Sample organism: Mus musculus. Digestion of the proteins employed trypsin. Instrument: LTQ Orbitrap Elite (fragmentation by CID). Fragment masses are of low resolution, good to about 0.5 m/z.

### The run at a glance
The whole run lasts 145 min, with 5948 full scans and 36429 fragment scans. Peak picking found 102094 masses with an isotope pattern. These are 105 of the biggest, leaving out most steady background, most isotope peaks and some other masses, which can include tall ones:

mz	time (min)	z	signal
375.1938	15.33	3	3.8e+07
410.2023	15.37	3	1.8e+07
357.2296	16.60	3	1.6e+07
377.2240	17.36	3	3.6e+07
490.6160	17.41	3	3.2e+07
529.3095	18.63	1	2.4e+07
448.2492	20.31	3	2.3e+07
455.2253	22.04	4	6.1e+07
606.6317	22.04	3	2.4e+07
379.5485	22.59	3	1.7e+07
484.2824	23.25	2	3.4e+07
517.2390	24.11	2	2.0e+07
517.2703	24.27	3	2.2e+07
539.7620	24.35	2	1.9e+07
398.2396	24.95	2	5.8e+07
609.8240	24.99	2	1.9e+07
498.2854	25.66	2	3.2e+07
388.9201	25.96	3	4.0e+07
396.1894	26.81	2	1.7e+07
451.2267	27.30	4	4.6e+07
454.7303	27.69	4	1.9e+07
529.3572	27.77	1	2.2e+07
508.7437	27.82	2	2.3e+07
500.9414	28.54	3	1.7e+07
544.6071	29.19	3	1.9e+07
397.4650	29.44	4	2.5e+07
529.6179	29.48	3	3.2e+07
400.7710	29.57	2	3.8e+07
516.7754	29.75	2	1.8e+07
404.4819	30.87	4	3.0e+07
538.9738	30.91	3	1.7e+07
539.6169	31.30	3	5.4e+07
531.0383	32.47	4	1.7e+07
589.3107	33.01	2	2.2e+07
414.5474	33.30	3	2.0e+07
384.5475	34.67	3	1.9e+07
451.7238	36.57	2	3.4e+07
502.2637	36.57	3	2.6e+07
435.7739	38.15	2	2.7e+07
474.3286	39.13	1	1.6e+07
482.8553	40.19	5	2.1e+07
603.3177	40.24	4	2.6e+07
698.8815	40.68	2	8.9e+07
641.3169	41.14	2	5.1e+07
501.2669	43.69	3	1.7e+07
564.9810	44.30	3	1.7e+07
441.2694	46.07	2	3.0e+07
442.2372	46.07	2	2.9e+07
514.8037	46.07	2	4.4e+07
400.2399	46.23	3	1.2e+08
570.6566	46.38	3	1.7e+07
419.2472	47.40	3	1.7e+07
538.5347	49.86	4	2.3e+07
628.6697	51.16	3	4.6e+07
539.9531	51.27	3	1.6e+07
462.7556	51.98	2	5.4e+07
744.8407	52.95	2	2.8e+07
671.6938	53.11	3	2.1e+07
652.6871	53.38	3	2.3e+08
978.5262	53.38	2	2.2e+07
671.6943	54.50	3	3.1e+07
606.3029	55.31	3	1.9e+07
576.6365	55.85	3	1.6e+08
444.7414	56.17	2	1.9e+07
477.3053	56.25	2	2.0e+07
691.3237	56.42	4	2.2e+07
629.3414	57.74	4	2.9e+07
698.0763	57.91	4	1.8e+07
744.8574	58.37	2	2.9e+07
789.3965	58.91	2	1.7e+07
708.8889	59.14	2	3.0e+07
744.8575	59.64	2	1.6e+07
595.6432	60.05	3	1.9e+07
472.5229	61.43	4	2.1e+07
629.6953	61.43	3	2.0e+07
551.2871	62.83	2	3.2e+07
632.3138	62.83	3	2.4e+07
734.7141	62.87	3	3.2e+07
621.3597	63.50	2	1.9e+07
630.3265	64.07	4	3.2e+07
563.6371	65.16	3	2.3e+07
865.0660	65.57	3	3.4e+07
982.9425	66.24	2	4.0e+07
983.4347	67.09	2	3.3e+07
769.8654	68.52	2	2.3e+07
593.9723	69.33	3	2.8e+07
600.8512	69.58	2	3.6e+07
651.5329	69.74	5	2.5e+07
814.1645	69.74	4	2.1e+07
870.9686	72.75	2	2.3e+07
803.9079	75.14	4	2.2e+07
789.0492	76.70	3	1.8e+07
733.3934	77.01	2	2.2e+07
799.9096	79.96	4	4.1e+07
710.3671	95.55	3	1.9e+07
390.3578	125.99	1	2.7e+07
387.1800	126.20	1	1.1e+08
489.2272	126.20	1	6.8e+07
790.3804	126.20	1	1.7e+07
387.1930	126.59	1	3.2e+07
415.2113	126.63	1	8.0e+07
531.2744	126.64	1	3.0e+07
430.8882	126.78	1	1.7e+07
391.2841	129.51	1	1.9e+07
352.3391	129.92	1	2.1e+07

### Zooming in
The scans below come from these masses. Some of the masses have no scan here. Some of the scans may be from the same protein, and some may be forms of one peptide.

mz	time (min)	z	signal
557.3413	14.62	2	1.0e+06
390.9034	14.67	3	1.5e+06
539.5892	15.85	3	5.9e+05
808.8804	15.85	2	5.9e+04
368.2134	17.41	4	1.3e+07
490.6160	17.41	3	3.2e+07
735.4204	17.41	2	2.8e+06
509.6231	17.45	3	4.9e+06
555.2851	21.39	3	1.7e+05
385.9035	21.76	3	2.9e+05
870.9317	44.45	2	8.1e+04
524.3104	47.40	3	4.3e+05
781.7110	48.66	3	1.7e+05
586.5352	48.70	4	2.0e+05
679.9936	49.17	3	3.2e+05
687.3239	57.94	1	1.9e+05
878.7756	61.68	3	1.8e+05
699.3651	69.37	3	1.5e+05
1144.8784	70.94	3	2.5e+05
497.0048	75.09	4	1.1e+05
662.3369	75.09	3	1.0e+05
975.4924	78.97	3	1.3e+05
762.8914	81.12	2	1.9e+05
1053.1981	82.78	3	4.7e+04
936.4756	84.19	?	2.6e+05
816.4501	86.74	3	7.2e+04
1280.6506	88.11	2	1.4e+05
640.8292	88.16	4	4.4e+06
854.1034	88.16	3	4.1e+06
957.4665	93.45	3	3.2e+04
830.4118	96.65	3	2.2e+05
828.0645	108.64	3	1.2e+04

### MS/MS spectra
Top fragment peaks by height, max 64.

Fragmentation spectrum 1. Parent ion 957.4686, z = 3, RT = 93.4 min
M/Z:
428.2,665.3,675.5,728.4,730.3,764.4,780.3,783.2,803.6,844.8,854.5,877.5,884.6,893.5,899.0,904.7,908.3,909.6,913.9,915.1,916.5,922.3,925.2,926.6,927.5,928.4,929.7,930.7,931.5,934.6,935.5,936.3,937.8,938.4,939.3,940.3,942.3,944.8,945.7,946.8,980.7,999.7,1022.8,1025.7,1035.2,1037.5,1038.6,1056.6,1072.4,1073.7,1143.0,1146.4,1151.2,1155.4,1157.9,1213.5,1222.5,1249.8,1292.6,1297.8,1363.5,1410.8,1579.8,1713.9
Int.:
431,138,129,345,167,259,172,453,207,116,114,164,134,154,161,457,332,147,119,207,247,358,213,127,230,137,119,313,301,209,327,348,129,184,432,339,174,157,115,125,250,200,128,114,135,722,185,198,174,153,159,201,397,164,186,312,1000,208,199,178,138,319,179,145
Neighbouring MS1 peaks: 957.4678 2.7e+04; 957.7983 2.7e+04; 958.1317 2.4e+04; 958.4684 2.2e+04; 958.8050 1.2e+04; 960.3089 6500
Peak labels: y4 = 428.2, y7 +NDA = 728.4, y9 +GV = 884.6, y10 +D = 999.7, y11 +G = 1056.6, y18²⁺ = 909.6, y22²⁺ = 1155.4, b5 = 675.5, b11 = 1410.8, b14 +TAM = 1713.9, b15²⁺ +T = 908.3, b16²⁺ +G = 936.3, b18²⁺ +DG = 1022.8, b19²⁺ +V = 1072.4, b22²⁺ +NDA = 1222.5, b13-H2O²⁺ = 783.2, b15-H2O²⁺ = 899.0, b16-H2O²⁺ = 927.5
Ranked matches:
  (+57.02)-IVEYLQSYDEITAMTGDGVNDAPALK, very weak
Source protein: Sarcoplasmic/endoplasmic reticulum calcium ATPase 1 (Atp2a1, Q8R429), if the peptide is right

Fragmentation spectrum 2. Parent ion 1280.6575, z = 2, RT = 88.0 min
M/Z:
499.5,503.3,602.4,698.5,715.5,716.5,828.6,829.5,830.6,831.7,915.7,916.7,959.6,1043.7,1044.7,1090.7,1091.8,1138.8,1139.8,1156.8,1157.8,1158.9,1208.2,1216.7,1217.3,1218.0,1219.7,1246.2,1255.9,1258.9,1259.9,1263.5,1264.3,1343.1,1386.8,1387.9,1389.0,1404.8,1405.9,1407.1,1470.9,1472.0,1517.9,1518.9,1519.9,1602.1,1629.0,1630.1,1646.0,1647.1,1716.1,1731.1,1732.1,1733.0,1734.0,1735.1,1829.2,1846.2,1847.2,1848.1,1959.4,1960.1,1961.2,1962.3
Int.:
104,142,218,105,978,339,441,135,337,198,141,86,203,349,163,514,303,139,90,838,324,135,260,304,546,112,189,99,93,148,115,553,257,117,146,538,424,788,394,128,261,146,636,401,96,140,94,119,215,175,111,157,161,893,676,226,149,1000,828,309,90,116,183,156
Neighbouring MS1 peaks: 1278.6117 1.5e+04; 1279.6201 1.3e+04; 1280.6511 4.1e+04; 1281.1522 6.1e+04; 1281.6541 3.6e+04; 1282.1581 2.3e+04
Peak labels: y4 = 503.3, y5 +V = 602.4, y7 +DI = 830.6, y8 +E = 959.6, y9 +M = 1090.7, y10 +E = 1219.7, y12 +QG = 1404.8, y13 +I = 1517.9, y14 +Q = 1646.0, y15 +S = 1733.0, y16 +I = 1846.2, y17 +D = 1961.2, y21²⁺ = 1216.7, b4 = 499.5, b7 +TDI = 828.6, b8 +S = 915.7, b9 +Q = 1043.7, b10 +I = 1156.8, b13 +QGE = 1470.9, b14 +M = 1602.1, b15 +E = 1731.1, y12-H2O = 1386.8, b6-NH3 = 698.5, b10-H2O = 1138.8, y6 or b6 = 715.5, b7 iso1 = 829.5, y7 iso1 = 831.7, b8 iso1 = 916.7, b9 iso1 = 1044.7, y9 iso1 = 1091.8, b10 iso1 = 1157.8, y12 iso1 = 1405.9, b13 iso1 = 1472.0, y13 iso1 = 1518.9, y14 iso1 = 1647.1, b15 iso1 = 1732.1, y15 iso1 = 1734.0, y16 iso1 = 1847.2, y17 iso1 = 1962.3
Ranked matches:
  KKLETDISQIQGEMEDIVQEAR, strong
Source protein: Myosin-1 (Myh1, Q5SX40) (or a close relative)

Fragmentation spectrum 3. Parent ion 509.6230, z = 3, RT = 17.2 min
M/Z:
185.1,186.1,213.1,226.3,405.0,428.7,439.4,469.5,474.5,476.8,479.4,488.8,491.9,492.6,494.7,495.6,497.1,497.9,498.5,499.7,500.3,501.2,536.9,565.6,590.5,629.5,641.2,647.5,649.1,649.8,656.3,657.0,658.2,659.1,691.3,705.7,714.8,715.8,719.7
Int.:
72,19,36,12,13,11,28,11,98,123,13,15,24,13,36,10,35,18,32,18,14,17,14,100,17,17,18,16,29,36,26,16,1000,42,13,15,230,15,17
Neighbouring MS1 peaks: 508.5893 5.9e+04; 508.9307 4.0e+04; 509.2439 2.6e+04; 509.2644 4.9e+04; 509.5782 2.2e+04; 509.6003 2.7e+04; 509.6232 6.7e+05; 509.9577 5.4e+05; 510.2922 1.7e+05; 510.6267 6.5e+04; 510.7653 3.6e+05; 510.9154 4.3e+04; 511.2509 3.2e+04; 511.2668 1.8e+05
Peak labels: -
Ranked matches: unassigned

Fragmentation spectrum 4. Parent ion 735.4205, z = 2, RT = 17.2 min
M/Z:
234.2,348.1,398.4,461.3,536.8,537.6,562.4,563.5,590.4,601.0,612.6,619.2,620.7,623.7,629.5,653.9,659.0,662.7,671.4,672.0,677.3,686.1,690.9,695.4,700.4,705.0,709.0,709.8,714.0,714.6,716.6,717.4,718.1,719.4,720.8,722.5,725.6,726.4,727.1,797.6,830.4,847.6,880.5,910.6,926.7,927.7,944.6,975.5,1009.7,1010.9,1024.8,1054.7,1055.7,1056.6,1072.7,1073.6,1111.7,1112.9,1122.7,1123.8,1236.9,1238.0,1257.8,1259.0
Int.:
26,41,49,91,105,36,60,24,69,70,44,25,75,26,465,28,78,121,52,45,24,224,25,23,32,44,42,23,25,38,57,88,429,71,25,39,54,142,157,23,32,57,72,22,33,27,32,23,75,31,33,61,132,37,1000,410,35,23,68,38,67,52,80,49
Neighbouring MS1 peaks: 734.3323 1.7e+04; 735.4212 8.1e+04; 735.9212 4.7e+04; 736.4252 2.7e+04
Peak labels: y2 +SK = 234.2, y4 +LN = 461.3, y5 +E = 590.4, y6 +E = 719.4, y7 +Q = 847.6, y8 +K = 975.5, y9 +P = 1072.7, y9²⁺ = 536.8, y11 +GK = 1257.8, y11²⁺ = 629.5, y12²⁺ +L = 686.1, b4 = 398.4, b6 +PK = 623.7, b8 +QE = 880.5, b9 +E = 1009.7, b10 +L = 1122.7, b11 +N = 1236.9, b12²⁺ +S = 662.7, y7-NH3 = 830.4, y9-H2O = 1054.7, y9-NH3 = 1055.7, precursor-H2O²⁺ = 726.4, y9-NH3 iso1 = 1056.6, y9 iso1 = 1073.6, b10 iso1 = 1123.8, b11 iso1 = 1238.0, y11 iso1 = 1259.0
Ranked matches:
  VLGKPKQEELNSK, very strong
Source protein: Myosin light chain 3 (Myl3, P09542)

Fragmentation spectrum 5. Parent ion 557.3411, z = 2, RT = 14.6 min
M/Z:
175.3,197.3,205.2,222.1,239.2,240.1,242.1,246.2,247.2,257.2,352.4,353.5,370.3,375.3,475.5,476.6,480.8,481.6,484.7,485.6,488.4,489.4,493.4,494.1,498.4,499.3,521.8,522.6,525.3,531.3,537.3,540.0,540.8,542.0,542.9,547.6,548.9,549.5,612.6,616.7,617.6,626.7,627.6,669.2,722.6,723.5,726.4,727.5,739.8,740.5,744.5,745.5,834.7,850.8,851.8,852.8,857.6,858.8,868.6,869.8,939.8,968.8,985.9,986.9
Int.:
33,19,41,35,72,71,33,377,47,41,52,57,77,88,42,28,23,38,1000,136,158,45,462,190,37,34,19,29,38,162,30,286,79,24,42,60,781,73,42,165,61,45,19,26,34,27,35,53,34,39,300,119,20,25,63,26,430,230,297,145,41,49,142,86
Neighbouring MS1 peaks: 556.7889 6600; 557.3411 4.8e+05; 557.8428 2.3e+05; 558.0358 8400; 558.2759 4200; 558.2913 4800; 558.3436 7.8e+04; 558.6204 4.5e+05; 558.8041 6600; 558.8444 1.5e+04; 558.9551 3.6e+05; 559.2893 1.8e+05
Peak labels: y1 +R = 175.3, y2 +A = 246.2, y3 +E = 375.3, y4 +L = 488.4, y5 +K = 616.7, y6 +Q = 744.5, y7 +I = 857.6, y8²⁺ +Q = 493.4, b2 +KQ = 257.2, b3 +I = 370.3, b4 +Q = 498.4, b7 +KLE = 868.6, b8 +A = 939.8, y6-H2O = 726.4, y6-NH3 = 727.5, y8-H2O²⁺ = 484.7, b2-H2O = 239.2, b3-H2O = 352.4, b3-NH3 = 353.5, b6-NH3 = 722.6, y4 iso1 = 489.4, y5 iso1 = 617.6, y6 iso1 = 745.5, y7 iso1 = 858.8, b7 iso1 = 869.8
Ranked matches:
  KQIQKLEAR, weak
  KQLQKLEAR, weak
Leucine and isoleucine cannot be told apart here.
Source protein: Myosin-1 (Myh1, Q5SX40) (or a close relative)

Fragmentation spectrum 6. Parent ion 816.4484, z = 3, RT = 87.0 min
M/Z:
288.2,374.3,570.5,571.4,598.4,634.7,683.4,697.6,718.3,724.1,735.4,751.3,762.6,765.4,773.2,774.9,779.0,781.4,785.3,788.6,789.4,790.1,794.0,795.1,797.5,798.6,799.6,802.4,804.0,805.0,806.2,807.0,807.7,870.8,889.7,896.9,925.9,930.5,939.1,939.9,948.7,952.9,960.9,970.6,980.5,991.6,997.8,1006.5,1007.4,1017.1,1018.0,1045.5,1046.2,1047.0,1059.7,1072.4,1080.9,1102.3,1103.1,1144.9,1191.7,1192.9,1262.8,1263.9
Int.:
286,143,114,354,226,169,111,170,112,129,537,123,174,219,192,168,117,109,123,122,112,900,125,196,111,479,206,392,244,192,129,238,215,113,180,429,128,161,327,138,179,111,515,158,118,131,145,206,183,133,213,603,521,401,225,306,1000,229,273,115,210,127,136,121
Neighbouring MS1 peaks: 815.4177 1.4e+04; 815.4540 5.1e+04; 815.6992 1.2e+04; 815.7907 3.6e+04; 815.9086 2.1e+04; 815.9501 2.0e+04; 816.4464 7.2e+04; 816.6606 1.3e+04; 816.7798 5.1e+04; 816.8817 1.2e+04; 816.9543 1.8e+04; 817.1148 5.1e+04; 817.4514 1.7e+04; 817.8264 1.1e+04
Peak labels: y2 +IR = 288.2, y5 +PAD = 571.4, y7 +KV = 798.6, y9 +GD = 970.6, y18²⁺ = 925.9, b5 = 598.4, b9 = 980.5, b17²⁺ = 889.7, b18²⁺ +V = 939.1, b21²⁺ +PAD = 1080.9, b7-NH3 = 735.4, y7 iso1 = 799.6
Ranked matches:
  (+43.01)-ARDIVPGDIVEVAVGDKVPADIR, very weak
  (+43.01)-ARDIVPGDIVEVAVGDKVPADLR, very weak
Leucine and isoleucine cannot be told apart here.
Source protein: Sarcoplasmic/endoplasmic reticulum calcium ATPase 1 (Atp2a1, Q8R429) (or a close relative), if the peptide is right

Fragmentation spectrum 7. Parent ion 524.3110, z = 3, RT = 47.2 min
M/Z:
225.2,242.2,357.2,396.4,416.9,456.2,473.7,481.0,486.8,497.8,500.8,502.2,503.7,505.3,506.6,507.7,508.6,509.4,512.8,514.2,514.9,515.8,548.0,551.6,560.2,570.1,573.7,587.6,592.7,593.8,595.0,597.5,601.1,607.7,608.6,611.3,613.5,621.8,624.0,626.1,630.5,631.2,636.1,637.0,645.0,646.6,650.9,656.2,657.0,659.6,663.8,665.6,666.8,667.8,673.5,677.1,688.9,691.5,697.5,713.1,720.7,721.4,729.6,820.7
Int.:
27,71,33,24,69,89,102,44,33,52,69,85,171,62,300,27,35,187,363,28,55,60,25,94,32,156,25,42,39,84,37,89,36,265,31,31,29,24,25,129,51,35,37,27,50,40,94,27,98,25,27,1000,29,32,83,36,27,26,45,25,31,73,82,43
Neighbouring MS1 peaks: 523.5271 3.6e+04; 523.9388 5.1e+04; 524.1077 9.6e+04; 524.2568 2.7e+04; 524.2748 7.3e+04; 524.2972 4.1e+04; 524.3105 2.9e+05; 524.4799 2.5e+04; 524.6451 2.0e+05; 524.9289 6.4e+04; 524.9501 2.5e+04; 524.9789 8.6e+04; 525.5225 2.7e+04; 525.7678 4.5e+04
Peak labels: y8²⁺ = 502.2, y9²⁺ +V = 551.6, y10²⁺ +L = 607.7, y11²⁺ +D = 665.6, y12²⁺ +Q = 729.6, b2 +LQ = 242.2, b3 +D = 357.2
Ranked matches:
  LQDLVDKLQSK(+57.02)VK, weak
  LQDLVDK(+57.02)LQSKVK, very weak
The site of the modification is ambiguous.
Source protein: Myosin-1 (Myh1, Q5SX40), if the peptide is right

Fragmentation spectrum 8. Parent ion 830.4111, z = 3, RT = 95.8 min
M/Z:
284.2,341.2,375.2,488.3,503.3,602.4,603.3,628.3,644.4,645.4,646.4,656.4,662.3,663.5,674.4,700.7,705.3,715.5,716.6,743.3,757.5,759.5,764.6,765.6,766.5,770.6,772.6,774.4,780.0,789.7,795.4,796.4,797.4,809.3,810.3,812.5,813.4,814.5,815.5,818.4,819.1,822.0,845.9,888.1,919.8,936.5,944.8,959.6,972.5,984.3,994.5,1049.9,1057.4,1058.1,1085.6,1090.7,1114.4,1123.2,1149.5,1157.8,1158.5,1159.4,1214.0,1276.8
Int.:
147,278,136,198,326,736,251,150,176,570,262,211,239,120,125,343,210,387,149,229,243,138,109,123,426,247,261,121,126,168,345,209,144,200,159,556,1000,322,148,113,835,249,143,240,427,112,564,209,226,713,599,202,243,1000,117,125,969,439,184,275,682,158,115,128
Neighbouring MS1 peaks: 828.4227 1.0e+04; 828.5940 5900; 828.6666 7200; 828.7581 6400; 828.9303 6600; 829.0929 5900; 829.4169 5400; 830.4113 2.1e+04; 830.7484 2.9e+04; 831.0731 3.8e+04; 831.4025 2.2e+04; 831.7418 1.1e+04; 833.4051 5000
Peak labels: y3 +EAR = 375.2, y4 +Q = 503.3, y5 +V = 602.4, y6 +I = 715.5, y8 +ED = 959.6, y9 +M = 1090.7, y11 +GE = 1276.8, y13²⁺ +IQ = 759.5, b5 = 644.4, b6 +I = 757.5, b8 +SQ = 972.5, b9 +I = 1085.6, b12²⁺ +QGE = 700.7, b15²⁺ +MED = 888.1, b16²⁺ +I = 944.8, b18²⁺ +VQ = 1058.1, b20²⁺ +EA = 1158.5, y5 iso1 = 603.3, y6 iso1 = 716.6
Ranked matches:
  (+57.02)-KLETDISQIQGEMEDIVQEAR, very weak
  K(+57.02)LETDISQIQGEMEDIVQEAR, very weak
  KLETD(+57.02)ISQIQGEMEDIVQEAR, very weak
  KLE(+57.02)TDISQIQGEMEDIVQEAR, very weak
The site of the modification is ambiguous.
Source protein: Myosin-1 (Myh1, Q5SX40) (or a close relative), if the peptide is right

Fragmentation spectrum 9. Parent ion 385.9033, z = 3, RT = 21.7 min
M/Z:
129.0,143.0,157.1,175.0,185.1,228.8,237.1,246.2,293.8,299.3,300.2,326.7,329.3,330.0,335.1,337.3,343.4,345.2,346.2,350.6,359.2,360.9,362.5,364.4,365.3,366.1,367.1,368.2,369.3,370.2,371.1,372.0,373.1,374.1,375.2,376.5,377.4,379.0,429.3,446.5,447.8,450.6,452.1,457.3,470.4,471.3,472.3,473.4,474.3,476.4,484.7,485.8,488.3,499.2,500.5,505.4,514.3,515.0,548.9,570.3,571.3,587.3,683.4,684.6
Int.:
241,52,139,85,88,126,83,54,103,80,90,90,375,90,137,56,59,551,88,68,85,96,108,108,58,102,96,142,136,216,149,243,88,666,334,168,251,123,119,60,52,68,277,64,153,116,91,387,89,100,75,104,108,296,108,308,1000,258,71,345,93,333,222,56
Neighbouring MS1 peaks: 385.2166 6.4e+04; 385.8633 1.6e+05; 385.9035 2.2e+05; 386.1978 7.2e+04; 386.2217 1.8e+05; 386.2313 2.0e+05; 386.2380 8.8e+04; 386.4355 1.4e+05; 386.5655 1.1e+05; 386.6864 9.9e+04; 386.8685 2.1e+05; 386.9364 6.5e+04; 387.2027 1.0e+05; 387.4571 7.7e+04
Peak labels: y1 +R = 175.0, y3 +GL = 345.2, y4 +K = 473.4, y5²⁺ +I = 293.8, y6²⁺ +A = 329.3, b3 +RNV = 370.2, b4 +E = 499.2, b5 +A = 570.3, b6 +I = 683.4, y1-H2O = 157.1, y4 iso1 = 474.3, b5 iso1 = 571.3, b6 iso1 = 684.6
Ranked matches:
  RNVEAIKGLR, very strong
Source protein: Myosin-1 (Myh1, Q5SX40)

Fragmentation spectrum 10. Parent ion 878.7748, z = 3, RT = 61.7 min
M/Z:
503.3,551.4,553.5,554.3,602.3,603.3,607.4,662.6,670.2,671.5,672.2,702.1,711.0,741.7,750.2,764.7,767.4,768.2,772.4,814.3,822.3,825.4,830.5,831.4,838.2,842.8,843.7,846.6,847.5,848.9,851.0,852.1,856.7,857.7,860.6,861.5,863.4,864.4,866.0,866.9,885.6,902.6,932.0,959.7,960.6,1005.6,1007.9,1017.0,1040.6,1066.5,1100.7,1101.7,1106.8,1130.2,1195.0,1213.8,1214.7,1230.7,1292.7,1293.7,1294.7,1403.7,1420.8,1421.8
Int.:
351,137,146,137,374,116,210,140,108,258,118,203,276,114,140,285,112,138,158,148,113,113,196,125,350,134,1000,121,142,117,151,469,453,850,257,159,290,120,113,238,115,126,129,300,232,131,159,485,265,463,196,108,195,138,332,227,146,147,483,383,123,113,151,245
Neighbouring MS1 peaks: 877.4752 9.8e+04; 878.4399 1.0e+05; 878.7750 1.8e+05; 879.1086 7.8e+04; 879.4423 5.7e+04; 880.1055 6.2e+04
Peak labels: y4 = 503.3, y5 +V = 602.3, y7 +DI = 830.5, y8 +E = 959.7, y11 +GEM(+15.99) = 1292.7, y12 +Q = 1420.8, y12²⁺ = 711.0, y13²⁺ +I = 767.4, b9²⁺ = 551.4, b11²⁺ +IQ = 672.2, b14²⁺ +GEM(+15.99) = 838.2, b17²⁺ +EDI = 1017.0, b18²⁺ +V = 1066.5, b20²⁺ +QE = 1195.0, b21²⁺ +A = 1230.7, y5 iso1 = 603.3, y11 iso1 = 1293.7
Ranked matches:
  KK(+58.01)LETDISQIQGEM(+15.99)EDIVQEAR, very weak
  K(+58.01)KLETDISQIQGEM(+15.99)EDIVQEAR, very weak
The site of the modification is ambiguous.
Source protein: Myosin-1 (Myh1, Q5SX40) (or a close relative), if the peptide is right

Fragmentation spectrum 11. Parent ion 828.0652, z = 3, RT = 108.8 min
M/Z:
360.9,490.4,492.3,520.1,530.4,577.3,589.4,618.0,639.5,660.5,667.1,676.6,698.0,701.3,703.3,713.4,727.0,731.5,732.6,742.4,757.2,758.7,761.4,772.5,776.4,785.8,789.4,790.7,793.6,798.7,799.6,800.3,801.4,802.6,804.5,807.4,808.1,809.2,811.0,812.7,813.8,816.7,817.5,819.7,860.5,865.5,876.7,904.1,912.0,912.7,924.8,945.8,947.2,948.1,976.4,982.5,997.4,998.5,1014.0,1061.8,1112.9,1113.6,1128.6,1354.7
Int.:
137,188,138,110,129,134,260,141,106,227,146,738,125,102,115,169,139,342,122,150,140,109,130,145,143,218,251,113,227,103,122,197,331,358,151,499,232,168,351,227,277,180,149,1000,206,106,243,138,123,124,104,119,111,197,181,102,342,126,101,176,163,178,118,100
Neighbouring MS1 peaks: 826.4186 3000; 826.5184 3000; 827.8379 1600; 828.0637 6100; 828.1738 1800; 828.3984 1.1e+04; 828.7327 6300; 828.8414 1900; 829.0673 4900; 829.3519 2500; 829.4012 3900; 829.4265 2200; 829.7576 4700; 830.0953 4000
Peak labels: y4 = 490.4, y5 +V = 589.4, y6 +A = 660.5, y7 +A = 731.5, y17²⁺ = 904.1, b5 = 577.3, b7 +VL = 789.4, b8 +A = 860.5, b12²⁺ = 676.6, b16²⁺ = 876.7, b17²⁺ +A = 912.0, b19²⁺ +AV = 997.4, b20²⁺ +E = 1061.8, y7-H2O = 713.4, y7 iso1 = 732.6
Ranked matches:
  (+57.02)-TASEMVLADDNFSTIVAAVEEGR, weak
Source protein: Sarcoplasmic/endoplasmic reticulum calcium ATPase 1 (Atp2a1, Q8R429) (or a close relative), if the peptide is right

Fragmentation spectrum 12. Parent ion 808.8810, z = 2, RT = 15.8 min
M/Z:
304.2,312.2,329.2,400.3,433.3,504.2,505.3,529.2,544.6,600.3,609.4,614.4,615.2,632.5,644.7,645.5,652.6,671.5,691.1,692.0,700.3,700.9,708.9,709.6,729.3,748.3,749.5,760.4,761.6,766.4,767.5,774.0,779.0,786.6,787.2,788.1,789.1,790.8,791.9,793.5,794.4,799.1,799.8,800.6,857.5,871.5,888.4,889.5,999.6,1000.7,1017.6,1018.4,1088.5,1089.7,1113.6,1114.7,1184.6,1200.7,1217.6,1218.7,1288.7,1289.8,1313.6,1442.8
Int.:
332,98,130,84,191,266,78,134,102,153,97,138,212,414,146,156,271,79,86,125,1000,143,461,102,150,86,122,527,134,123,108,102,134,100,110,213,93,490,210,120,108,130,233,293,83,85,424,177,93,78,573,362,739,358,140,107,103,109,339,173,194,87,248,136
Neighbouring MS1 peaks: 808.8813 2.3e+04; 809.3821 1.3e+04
Peak labels: y2 +ER = 304.2, y3 +E = 433.3, y4 +A = 504.2, y5 +Q = 632.5, y6 +K = 760.4, y7 +Q = 888.4, y8 +E = 1017.6, y9 +A = 1088.5, y10 +E = 1217.6, y10²⁺ = 609.4, y11 +A = 1288.7, y12²⁺ +Q = 708.9, b3 +AEQ = 329.2, b4 +A = 400.3, b5 +E = 529.2, b6 +A = 600.3, b7 +E = 729.3, b8 +Q = 857.5, b10 +KQ = 1113.6, b11 +A = 1184.6, b12 +E = 1313.6, b13 +E = 1442.8, y5-H2O = 614.4, y5-NH3 = 615.2, y7-NH3 = 871.5, y8-H2O = 999.6, y10-NH3 = 1200.7, b3-NH3 = 312.2, precursor-H2O²⁺ = 799.8, y4 iso1 = 505.3, y7 iso1 = 889.5, y8 iso1 = 1018.4, y9 iso1 = 1089.7, b10 iso1 = 1114.7, y10 iso1 = 1218.7, y11 iso1 = 1289.8
Ranked matches:
  AEQAEAEQKQAEER, very strong
Source protein: Tropomyosin alpha-3 chain (Tpm3, P21107)

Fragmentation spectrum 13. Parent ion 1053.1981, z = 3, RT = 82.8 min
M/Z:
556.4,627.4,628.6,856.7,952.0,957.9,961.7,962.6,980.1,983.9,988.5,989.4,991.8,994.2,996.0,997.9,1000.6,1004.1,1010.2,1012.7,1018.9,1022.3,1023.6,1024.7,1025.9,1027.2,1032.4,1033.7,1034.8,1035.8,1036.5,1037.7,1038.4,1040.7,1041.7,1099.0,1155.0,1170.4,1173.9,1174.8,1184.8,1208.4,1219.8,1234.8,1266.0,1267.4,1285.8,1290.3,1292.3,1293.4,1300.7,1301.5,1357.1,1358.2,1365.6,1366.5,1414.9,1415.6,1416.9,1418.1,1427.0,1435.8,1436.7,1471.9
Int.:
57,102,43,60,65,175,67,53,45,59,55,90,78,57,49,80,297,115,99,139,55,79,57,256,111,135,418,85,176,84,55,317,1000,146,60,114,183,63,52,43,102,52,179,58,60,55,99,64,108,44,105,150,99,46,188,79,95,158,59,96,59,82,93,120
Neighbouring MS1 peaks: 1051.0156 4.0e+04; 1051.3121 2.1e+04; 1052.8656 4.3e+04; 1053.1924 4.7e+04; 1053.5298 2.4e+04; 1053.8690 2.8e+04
Peak labels: y5 = 556.4, y6 +A = 627.4, y8 +ND = 856.7, y10 +GV = 1012.7, y12 +GD = 1184.8, y13 +T = 1285.8, y14 +M = 1416.9, y21²⁺ = 1099.0, y23²⁺ +LQ(+0.98) = 1219.8, y25²⁺ +EY = 1365.6, y26²⁺ +V = 1415.6, y27²⁺ +I = 1471.9, y24²⁺ or b24²⁺ = 1301.5, y6 iso1 = 628.6
Ranked matches:
  SKIVEYLQ(+0.98)SYDEITAMTGDGVNDAPALKK, very weak
  SKIVEYLQSYDEITAMTGDGVNDAPALKK isolated at M+1, very weak
Either deamidation, or the instrument picked a heavier isotope.
Source protein: Sarcoplasmic/endoplasmic reticulum calcium ATPase 1 (Atp2a1, Q8R429), if the peptide is right

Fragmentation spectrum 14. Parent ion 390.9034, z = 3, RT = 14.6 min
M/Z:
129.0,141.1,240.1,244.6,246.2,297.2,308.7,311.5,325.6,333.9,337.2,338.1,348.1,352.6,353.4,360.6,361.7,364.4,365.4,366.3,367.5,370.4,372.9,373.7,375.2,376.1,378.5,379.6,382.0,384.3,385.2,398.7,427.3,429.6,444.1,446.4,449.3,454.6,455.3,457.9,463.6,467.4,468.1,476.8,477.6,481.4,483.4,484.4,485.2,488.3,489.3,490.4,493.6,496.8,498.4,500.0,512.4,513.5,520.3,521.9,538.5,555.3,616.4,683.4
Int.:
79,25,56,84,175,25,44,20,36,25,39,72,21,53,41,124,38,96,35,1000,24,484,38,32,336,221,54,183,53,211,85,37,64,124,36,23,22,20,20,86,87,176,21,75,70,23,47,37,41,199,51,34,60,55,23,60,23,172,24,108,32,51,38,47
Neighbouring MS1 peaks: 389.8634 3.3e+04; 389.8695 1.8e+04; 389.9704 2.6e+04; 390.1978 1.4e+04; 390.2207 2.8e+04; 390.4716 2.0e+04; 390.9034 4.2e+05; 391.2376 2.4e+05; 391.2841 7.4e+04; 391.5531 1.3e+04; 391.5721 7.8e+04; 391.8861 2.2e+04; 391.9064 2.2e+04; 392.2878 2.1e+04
Peak labels: -
Ranked matches: unidentified

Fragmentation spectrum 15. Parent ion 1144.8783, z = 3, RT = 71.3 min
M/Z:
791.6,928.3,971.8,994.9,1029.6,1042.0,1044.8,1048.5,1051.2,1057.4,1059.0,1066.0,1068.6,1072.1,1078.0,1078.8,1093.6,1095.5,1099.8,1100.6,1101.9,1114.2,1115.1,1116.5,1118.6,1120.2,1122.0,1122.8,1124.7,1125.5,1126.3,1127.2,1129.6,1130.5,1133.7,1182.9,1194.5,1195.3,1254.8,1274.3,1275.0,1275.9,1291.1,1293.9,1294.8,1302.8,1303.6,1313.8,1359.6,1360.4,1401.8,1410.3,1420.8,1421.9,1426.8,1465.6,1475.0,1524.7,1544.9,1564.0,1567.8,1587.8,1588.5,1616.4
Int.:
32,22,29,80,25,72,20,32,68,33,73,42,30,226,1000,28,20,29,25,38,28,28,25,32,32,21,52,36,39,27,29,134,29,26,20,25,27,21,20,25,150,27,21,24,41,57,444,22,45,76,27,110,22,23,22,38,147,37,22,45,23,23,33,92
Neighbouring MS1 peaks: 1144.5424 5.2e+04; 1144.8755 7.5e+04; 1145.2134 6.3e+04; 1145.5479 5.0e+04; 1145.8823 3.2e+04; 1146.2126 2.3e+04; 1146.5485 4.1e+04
Peak labels: y9 = 1068.6, y17²⁺ = 994.9, y22²⁺ = 1275.0, y23²⁺ +G = 1303.6, y26²⁺ +ETL = 1475.0, y27²⁺ +V = 1524.7, y29²⁺ +PS = 1616.4, y29³⁺ = 1078.0
Ranked matches:
  SLPSVETLGC(+57.02)TSVIC(+57.02)SDK(+58.01)TGTLTTNQMSVC(+57.02)K, moderate
Source protein: Sarcoplasmic/endoplasmic reticulum calcium ATPase 1 (Atp2a1, Q8R429), if the peptide is right

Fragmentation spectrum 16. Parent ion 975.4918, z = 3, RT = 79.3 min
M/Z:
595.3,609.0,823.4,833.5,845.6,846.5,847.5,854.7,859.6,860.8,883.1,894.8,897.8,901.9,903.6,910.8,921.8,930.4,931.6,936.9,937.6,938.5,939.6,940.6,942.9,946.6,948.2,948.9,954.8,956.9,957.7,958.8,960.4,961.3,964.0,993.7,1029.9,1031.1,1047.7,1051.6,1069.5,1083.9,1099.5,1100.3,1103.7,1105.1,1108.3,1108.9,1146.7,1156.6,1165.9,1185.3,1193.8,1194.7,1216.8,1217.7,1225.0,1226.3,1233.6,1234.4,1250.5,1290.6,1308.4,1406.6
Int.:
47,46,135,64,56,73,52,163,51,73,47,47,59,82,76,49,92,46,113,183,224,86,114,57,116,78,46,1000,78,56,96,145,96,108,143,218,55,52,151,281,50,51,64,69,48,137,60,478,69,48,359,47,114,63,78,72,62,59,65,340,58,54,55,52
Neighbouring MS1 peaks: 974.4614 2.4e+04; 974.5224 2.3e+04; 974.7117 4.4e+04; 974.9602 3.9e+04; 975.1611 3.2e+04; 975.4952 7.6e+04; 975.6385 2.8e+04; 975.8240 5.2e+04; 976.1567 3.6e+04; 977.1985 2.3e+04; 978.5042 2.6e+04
Peak labels: y7 = 846.5, y9 +KE = 1103.7, y10 +L = 1216.8, y15²⁺ = 901.9, y16²⁺ +L = 958.8, y18²⁺ +DA = 1051.6, y19²⁺ +D = 1108.9, y20²⁺ +L = 1165.9, y21²⁺ +H = 1234.4, b5 = 595.3, b7 +LD = 823.4, b15²⁺ or y22-H2O³⁺ = 854.7, y10 iso1 = 1217.7
Ranked matches:
  DTQLHLDDALRGQ(+0.98)EDLKEQLAMVER, weak
  DTQLHLDDALRGQEDLKEQ(+0.98)LAMVER, very weak
The site of the modification is ambiguous.
Source protein: Myosin-1 (Myh1, Q5SX40) (or a close relative), if the peptide is right

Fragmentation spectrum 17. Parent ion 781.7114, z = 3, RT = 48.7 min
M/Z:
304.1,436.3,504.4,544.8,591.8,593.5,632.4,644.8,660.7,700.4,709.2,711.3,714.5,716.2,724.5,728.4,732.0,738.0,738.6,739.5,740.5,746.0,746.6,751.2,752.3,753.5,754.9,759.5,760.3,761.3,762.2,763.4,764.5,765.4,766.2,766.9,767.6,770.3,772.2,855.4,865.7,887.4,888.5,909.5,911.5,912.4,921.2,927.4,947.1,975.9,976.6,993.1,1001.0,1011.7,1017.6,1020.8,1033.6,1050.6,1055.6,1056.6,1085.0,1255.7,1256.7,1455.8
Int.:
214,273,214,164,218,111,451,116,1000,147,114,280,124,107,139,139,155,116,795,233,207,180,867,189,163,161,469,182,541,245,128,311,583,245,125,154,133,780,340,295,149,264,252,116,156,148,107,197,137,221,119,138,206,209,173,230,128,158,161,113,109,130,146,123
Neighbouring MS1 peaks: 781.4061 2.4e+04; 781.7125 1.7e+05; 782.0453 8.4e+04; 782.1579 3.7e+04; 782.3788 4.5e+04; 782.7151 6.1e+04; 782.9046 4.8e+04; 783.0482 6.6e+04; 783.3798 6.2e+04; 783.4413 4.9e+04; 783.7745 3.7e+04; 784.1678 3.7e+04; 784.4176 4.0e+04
Compared with scan 12, this peptide measures about 726.36 Da heavier. Shared peaks include scan 12's y2, y4, y5, y6, y8 and y12²⁺. Moved by the same mass: scan 12's b3 to 1055.6 (b9 here), b5 to 1255.7 (b11 here), b7 to 1455.8 (b13 here).
Peak labels: y2 +ER = 304.1, y4 +AE = 504.4, y5 +Q = 632.4, y6 +K = 760.3, y8 +EQ = 1017.6, y9²⁺ +A = 544.8, y11²⁺ +AE = 644.8, y12²⁺ +Q = 709.2, y15²⁺ +RAE = 887.4, y15³⁺ = 591.8, y17²⁺ +LD = 1001.0, y18²⁺ +V = 1050.6, b8 = 927.4, b9 +Q = 1055.6, b11 +AE = 1255.7, b13 +AE = 1455.8, b13²⁺ = 728.4, b18²⁺ = 1020.8, b19²⁺ +E = 1085.0, y13-H2O²⁺ = 764.5, b8-H2O = 909.5, b16-H2O²⁺ = 911.5, b17-H2O²⁺ = 947.1, b18-H2O²⁺ = 1011.7, y6 iso1 = 761.3, b9 iso1 = 1056.6
Ranked matches:
  ENVLDRAEQAEAEQKQAEER, very strong
Source protein: Tropomyosin alpha-3 chain (Tpm3, P21107)

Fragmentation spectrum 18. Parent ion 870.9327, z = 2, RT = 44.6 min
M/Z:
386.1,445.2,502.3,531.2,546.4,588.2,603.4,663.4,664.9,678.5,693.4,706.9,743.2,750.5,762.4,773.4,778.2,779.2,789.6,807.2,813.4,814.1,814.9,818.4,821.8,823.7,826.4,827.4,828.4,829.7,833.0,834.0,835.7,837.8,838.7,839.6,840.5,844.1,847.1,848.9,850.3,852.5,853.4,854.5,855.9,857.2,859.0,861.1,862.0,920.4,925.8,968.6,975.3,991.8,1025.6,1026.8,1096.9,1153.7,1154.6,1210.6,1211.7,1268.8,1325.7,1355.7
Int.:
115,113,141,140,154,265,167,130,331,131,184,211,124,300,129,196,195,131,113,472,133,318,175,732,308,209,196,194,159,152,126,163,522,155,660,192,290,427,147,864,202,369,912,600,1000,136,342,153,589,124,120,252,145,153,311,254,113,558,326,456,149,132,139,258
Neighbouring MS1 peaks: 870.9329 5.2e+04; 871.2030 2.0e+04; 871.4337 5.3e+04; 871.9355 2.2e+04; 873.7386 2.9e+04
Peak labels: y5 = 546.4, y6 +F = 693.4, y8 +FQ = 968.6, y10 +GQ = 1153.7, y11 +D = 1268.8, y12 +S = 1355.7, y12²⁺ = 678.5, y15²⁺ +GAE = 807.2, b4 = 386.1, b6 +SD = 588.2, b8 +GQ = 773.4, b9 +F = 920.4, a5 or y4 = 445.2, precursor-H2O²⁺ = 862.0, y10 iso1 = 1154.6
Ranked matches:
  (+57.02)-AGAESDGQFQFTGIKK, weak
Source protein: ATP synthase F(0) complex subunit k, mitochondrial (Atp5mk, Q78IK2), if the peptide is right

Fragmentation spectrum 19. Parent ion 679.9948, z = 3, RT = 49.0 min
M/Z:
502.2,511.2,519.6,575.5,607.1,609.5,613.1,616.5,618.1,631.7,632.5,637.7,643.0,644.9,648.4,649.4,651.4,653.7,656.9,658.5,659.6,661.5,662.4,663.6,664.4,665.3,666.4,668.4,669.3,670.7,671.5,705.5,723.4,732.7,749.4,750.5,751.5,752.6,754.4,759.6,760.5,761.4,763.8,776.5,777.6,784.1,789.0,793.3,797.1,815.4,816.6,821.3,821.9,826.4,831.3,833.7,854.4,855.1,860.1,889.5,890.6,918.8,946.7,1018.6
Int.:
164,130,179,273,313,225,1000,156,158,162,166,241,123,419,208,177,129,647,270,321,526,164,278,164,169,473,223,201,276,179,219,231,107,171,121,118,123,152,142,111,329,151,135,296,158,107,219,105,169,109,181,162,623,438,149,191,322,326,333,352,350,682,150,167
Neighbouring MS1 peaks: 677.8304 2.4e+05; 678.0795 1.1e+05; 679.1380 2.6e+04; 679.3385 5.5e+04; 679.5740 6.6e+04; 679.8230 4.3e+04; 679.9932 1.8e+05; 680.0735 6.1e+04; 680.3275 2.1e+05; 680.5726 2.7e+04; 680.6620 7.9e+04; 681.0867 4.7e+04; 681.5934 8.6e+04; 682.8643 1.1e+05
Peak labels: y4 = 519.6, y5 +E = 648.4, y6 +Q = 776.5, y8 +EL = 1018.6, y11²⁺ +E(+57.02)KM = 732.7, y12²⁺ +E = 797.1, y13²⁺ +D = 854.4, y14²⁺ +K = 918.8, y14³⁺ = 613.1, b12²⁺ = 760.5, b15²⁺ +MQL = 946.7, y7 or b7 = 889.5, y6 iso1 = 777.6
Ranked matches:
  AMKDEE(+57.02)KMELQEMQLK, very weak
  AMKDE(+57.02)EKMELQEMQLK, very weak
  AMKDEEK(+57.02)MELQEMQLK, very weak
  AMKDEEKM(+57.02)ELQEMQLK, very weak
The site of the modification is ambiguous.
Source protein: Tropomyosin beta chain (Tpm2, P58774), if the peptide is right

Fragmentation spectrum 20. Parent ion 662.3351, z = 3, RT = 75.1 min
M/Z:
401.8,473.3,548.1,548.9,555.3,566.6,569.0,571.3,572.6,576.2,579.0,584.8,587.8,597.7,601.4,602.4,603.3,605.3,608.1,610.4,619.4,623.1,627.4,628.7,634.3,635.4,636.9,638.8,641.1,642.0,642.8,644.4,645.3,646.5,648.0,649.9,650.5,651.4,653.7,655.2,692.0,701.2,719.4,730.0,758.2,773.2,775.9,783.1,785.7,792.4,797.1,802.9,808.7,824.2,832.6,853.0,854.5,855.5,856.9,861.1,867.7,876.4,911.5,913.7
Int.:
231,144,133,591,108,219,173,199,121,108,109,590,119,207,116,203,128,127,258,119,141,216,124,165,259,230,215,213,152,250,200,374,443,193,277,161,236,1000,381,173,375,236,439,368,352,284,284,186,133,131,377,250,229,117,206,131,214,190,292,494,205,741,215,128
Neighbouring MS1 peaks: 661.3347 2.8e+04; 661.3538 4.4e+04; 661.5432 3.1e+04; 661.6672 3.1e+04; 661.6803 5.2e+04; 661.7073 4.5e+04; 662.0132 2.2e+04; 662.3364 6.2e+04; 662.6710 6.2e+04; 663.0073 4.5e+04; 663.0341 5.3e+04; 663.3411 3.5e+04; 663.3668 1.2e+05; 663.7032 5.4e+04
Peak labels: y4 = 473.3, y5 +E = 602.4, y14²⁺ = 832.6, y15²⁺ +S = 876.4, b7 = 792.4
Ranked matches:
  AYSNIKDYIDEAEKVAR, strong
Source protein: Laminin subunit alpha-2 (Lama2, Q60675)

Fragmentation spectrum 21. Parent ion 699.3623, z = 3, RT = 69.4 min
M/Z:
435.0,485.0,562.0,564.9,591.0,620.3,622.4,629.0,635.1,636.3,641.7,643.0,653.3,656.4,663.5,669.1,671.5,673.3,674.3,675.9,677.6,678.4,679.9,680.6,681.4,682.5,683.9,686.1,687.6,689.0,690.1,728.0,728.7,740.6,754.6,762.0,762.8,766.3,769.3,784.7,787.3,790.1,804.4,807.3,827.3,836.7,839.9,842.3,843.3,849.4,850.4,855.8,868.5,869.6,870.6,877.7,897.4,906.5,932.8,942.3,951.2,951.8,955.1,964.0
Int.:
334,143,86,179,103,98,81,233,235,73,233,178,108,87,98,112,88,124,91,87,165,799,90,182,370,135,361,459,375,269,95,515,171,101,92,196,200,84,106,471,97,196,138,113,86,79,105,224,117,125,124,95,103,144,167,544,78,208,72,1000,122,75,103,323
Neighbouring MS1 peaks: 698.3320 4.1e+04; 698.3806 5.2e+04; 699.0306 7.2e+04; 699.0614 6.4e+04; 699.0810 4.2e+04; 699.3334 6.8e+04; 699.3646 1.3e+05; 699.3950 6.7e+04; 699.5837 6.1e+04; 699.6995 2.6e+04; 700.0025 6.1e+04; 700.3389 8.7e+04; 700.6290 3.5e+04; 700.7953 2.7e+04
Peak labels: y9²⁺ = 485.0, y11²⁺ +QC(+57.02) = 629.0, y12²⁺ +V = 678.4, y13²⁺ +V = 728.0, y14²⁺ +I = 784.7, y15²⁺ +W = 877.7, y16²⁺ +E = 942.3, y16-H2O²⁺ = 932.8
Ranked matches:
  LVEWIVVQC(+57.02)GPDVGRPDR isolated at M+1, strong
Source protein: Transgelin (Tagln, P37804)

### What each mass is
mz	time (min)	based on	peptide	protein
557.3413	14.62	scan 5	KQIQKLEAR (I or L uncertain)	Myh1 (or a close relative)
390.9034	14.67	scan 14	unassigned	-
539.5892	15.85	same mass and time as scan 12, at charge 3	AEQAEAEQKQAEER	Tpm3
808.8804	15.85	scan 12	AEQAEAEQKQAEER	Tpm3
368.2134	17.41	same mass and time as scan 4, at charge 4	VLGKPKQEELNSK	Myl3
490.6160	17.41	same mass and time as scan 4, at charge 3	VLGKPKQEELNSK	Myl3
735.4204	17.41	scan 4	VLGKPKQEELNSK	Myl3
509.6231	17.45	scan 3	unassigned	-
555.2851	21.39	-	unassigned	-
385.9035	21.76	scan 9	RNVEAIKGLR	Myh1
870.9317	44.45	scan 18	(+57.02)-AGAESDGQFQFTGIKK (uncertain)	Atp5mk, if the peptide is right
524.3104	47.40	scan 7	LQDLVDKLQSK(+57.02)VK (uncertain)	Myh1, if the peptide is right
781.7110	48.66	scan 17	ENVLDRAEQAEAEQKQAEER	Tpm3
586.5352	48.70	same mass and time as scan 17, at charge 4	ENVLDRAEQAEAEQKQAEER	Tpm3
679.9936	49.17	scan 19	AMKDEE(+57.02)KMELQEMQLK (only a guess)	Tpm2, if the peptide is right
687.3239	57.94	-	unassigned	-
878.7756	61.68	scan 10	KK(+58.01)LETDISQIQGEM(+15.99)EDIVQEAR (only a guess)	Myh1 (or a close relative), if the peptide is right
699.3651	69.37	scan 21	LVEWIVVQC(+57.02)GPDVGRPDR isolated at M+1	Tagln
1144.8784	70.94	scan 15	SLPSVETLGC(+57.02)TSVIC(+57.02)SDK(+58.01)TGTLTTNQMSVC(+57.02)K (uncertain)	Atp2a1, if the peptide is right
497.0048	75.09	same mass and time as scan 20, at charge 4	AYSNIKDYIDEAEKVAR	Lama2
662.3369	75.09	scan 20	AYSNIKDYIDEAEKVAR	Lama2
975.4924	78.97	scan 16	DTQLHLDDALRGQ(+0.98)EDLKEQLAMVER (only a guess)	Myh1 (or a close relative), if the peptide is right
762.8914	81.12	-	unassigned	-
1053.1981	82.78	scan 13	SKIVEYLQ(+0.98)SYDEITAMTGDGVNDAPALKK (only a guess)	Atp2a1, if the peptide is right
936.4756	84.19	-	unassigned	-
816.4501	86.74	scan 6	(+43.01)-ARDIVPGDIVEVAVGDKVPADIR (only a guess)	Atp2a1 (or a close relative), if the peptide is right
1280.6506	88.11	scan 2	KKLETDISQIQGEMEDIVQEAR	Myh1 (or a close relative)
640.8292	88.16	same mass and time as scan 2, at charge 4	KKLETDISQIQGEMEDIVQEAR	Myh1 (or a close relative)
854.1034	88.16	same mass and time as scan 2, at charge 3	KKLETDISQIQGEMEDIVQEAR	Myh1 (or a close relative)
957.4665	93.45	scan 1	(+57.02)-IVEYLQSYDEITAMTGDGVNDAPALK (only a guess)	Atp2a1, if the peptide is right
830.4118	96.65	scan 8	(+57.02)-KLETDISQIQGEMEDIVQEAR (only a guess)	Myh1 (or a close relative), if the peptide is right
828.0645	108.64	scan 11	(+57.02)-TASEMVLADDNFSTIVAAVEEGR (only a guess)	Atp2a1 (or a close relative), if the peptide is right

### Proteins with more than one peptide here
- Scans 2, 5 and 9: 3 peptides of Myosin-1 (Myh1, Q5SX40). These scans cover residues 1735-1756, 1817-1825 and 1839-1848 of its 1942 residues. 2 of the peptides could also come from a close relative. Scans 7, 8, 10 and 16 may belong here too.
- Scans 12 and 17: 2 peptides of Tropomyosin alpha-3 chain (Tpm3, P21107). These scans cover residues 17-36 of its 285 residues.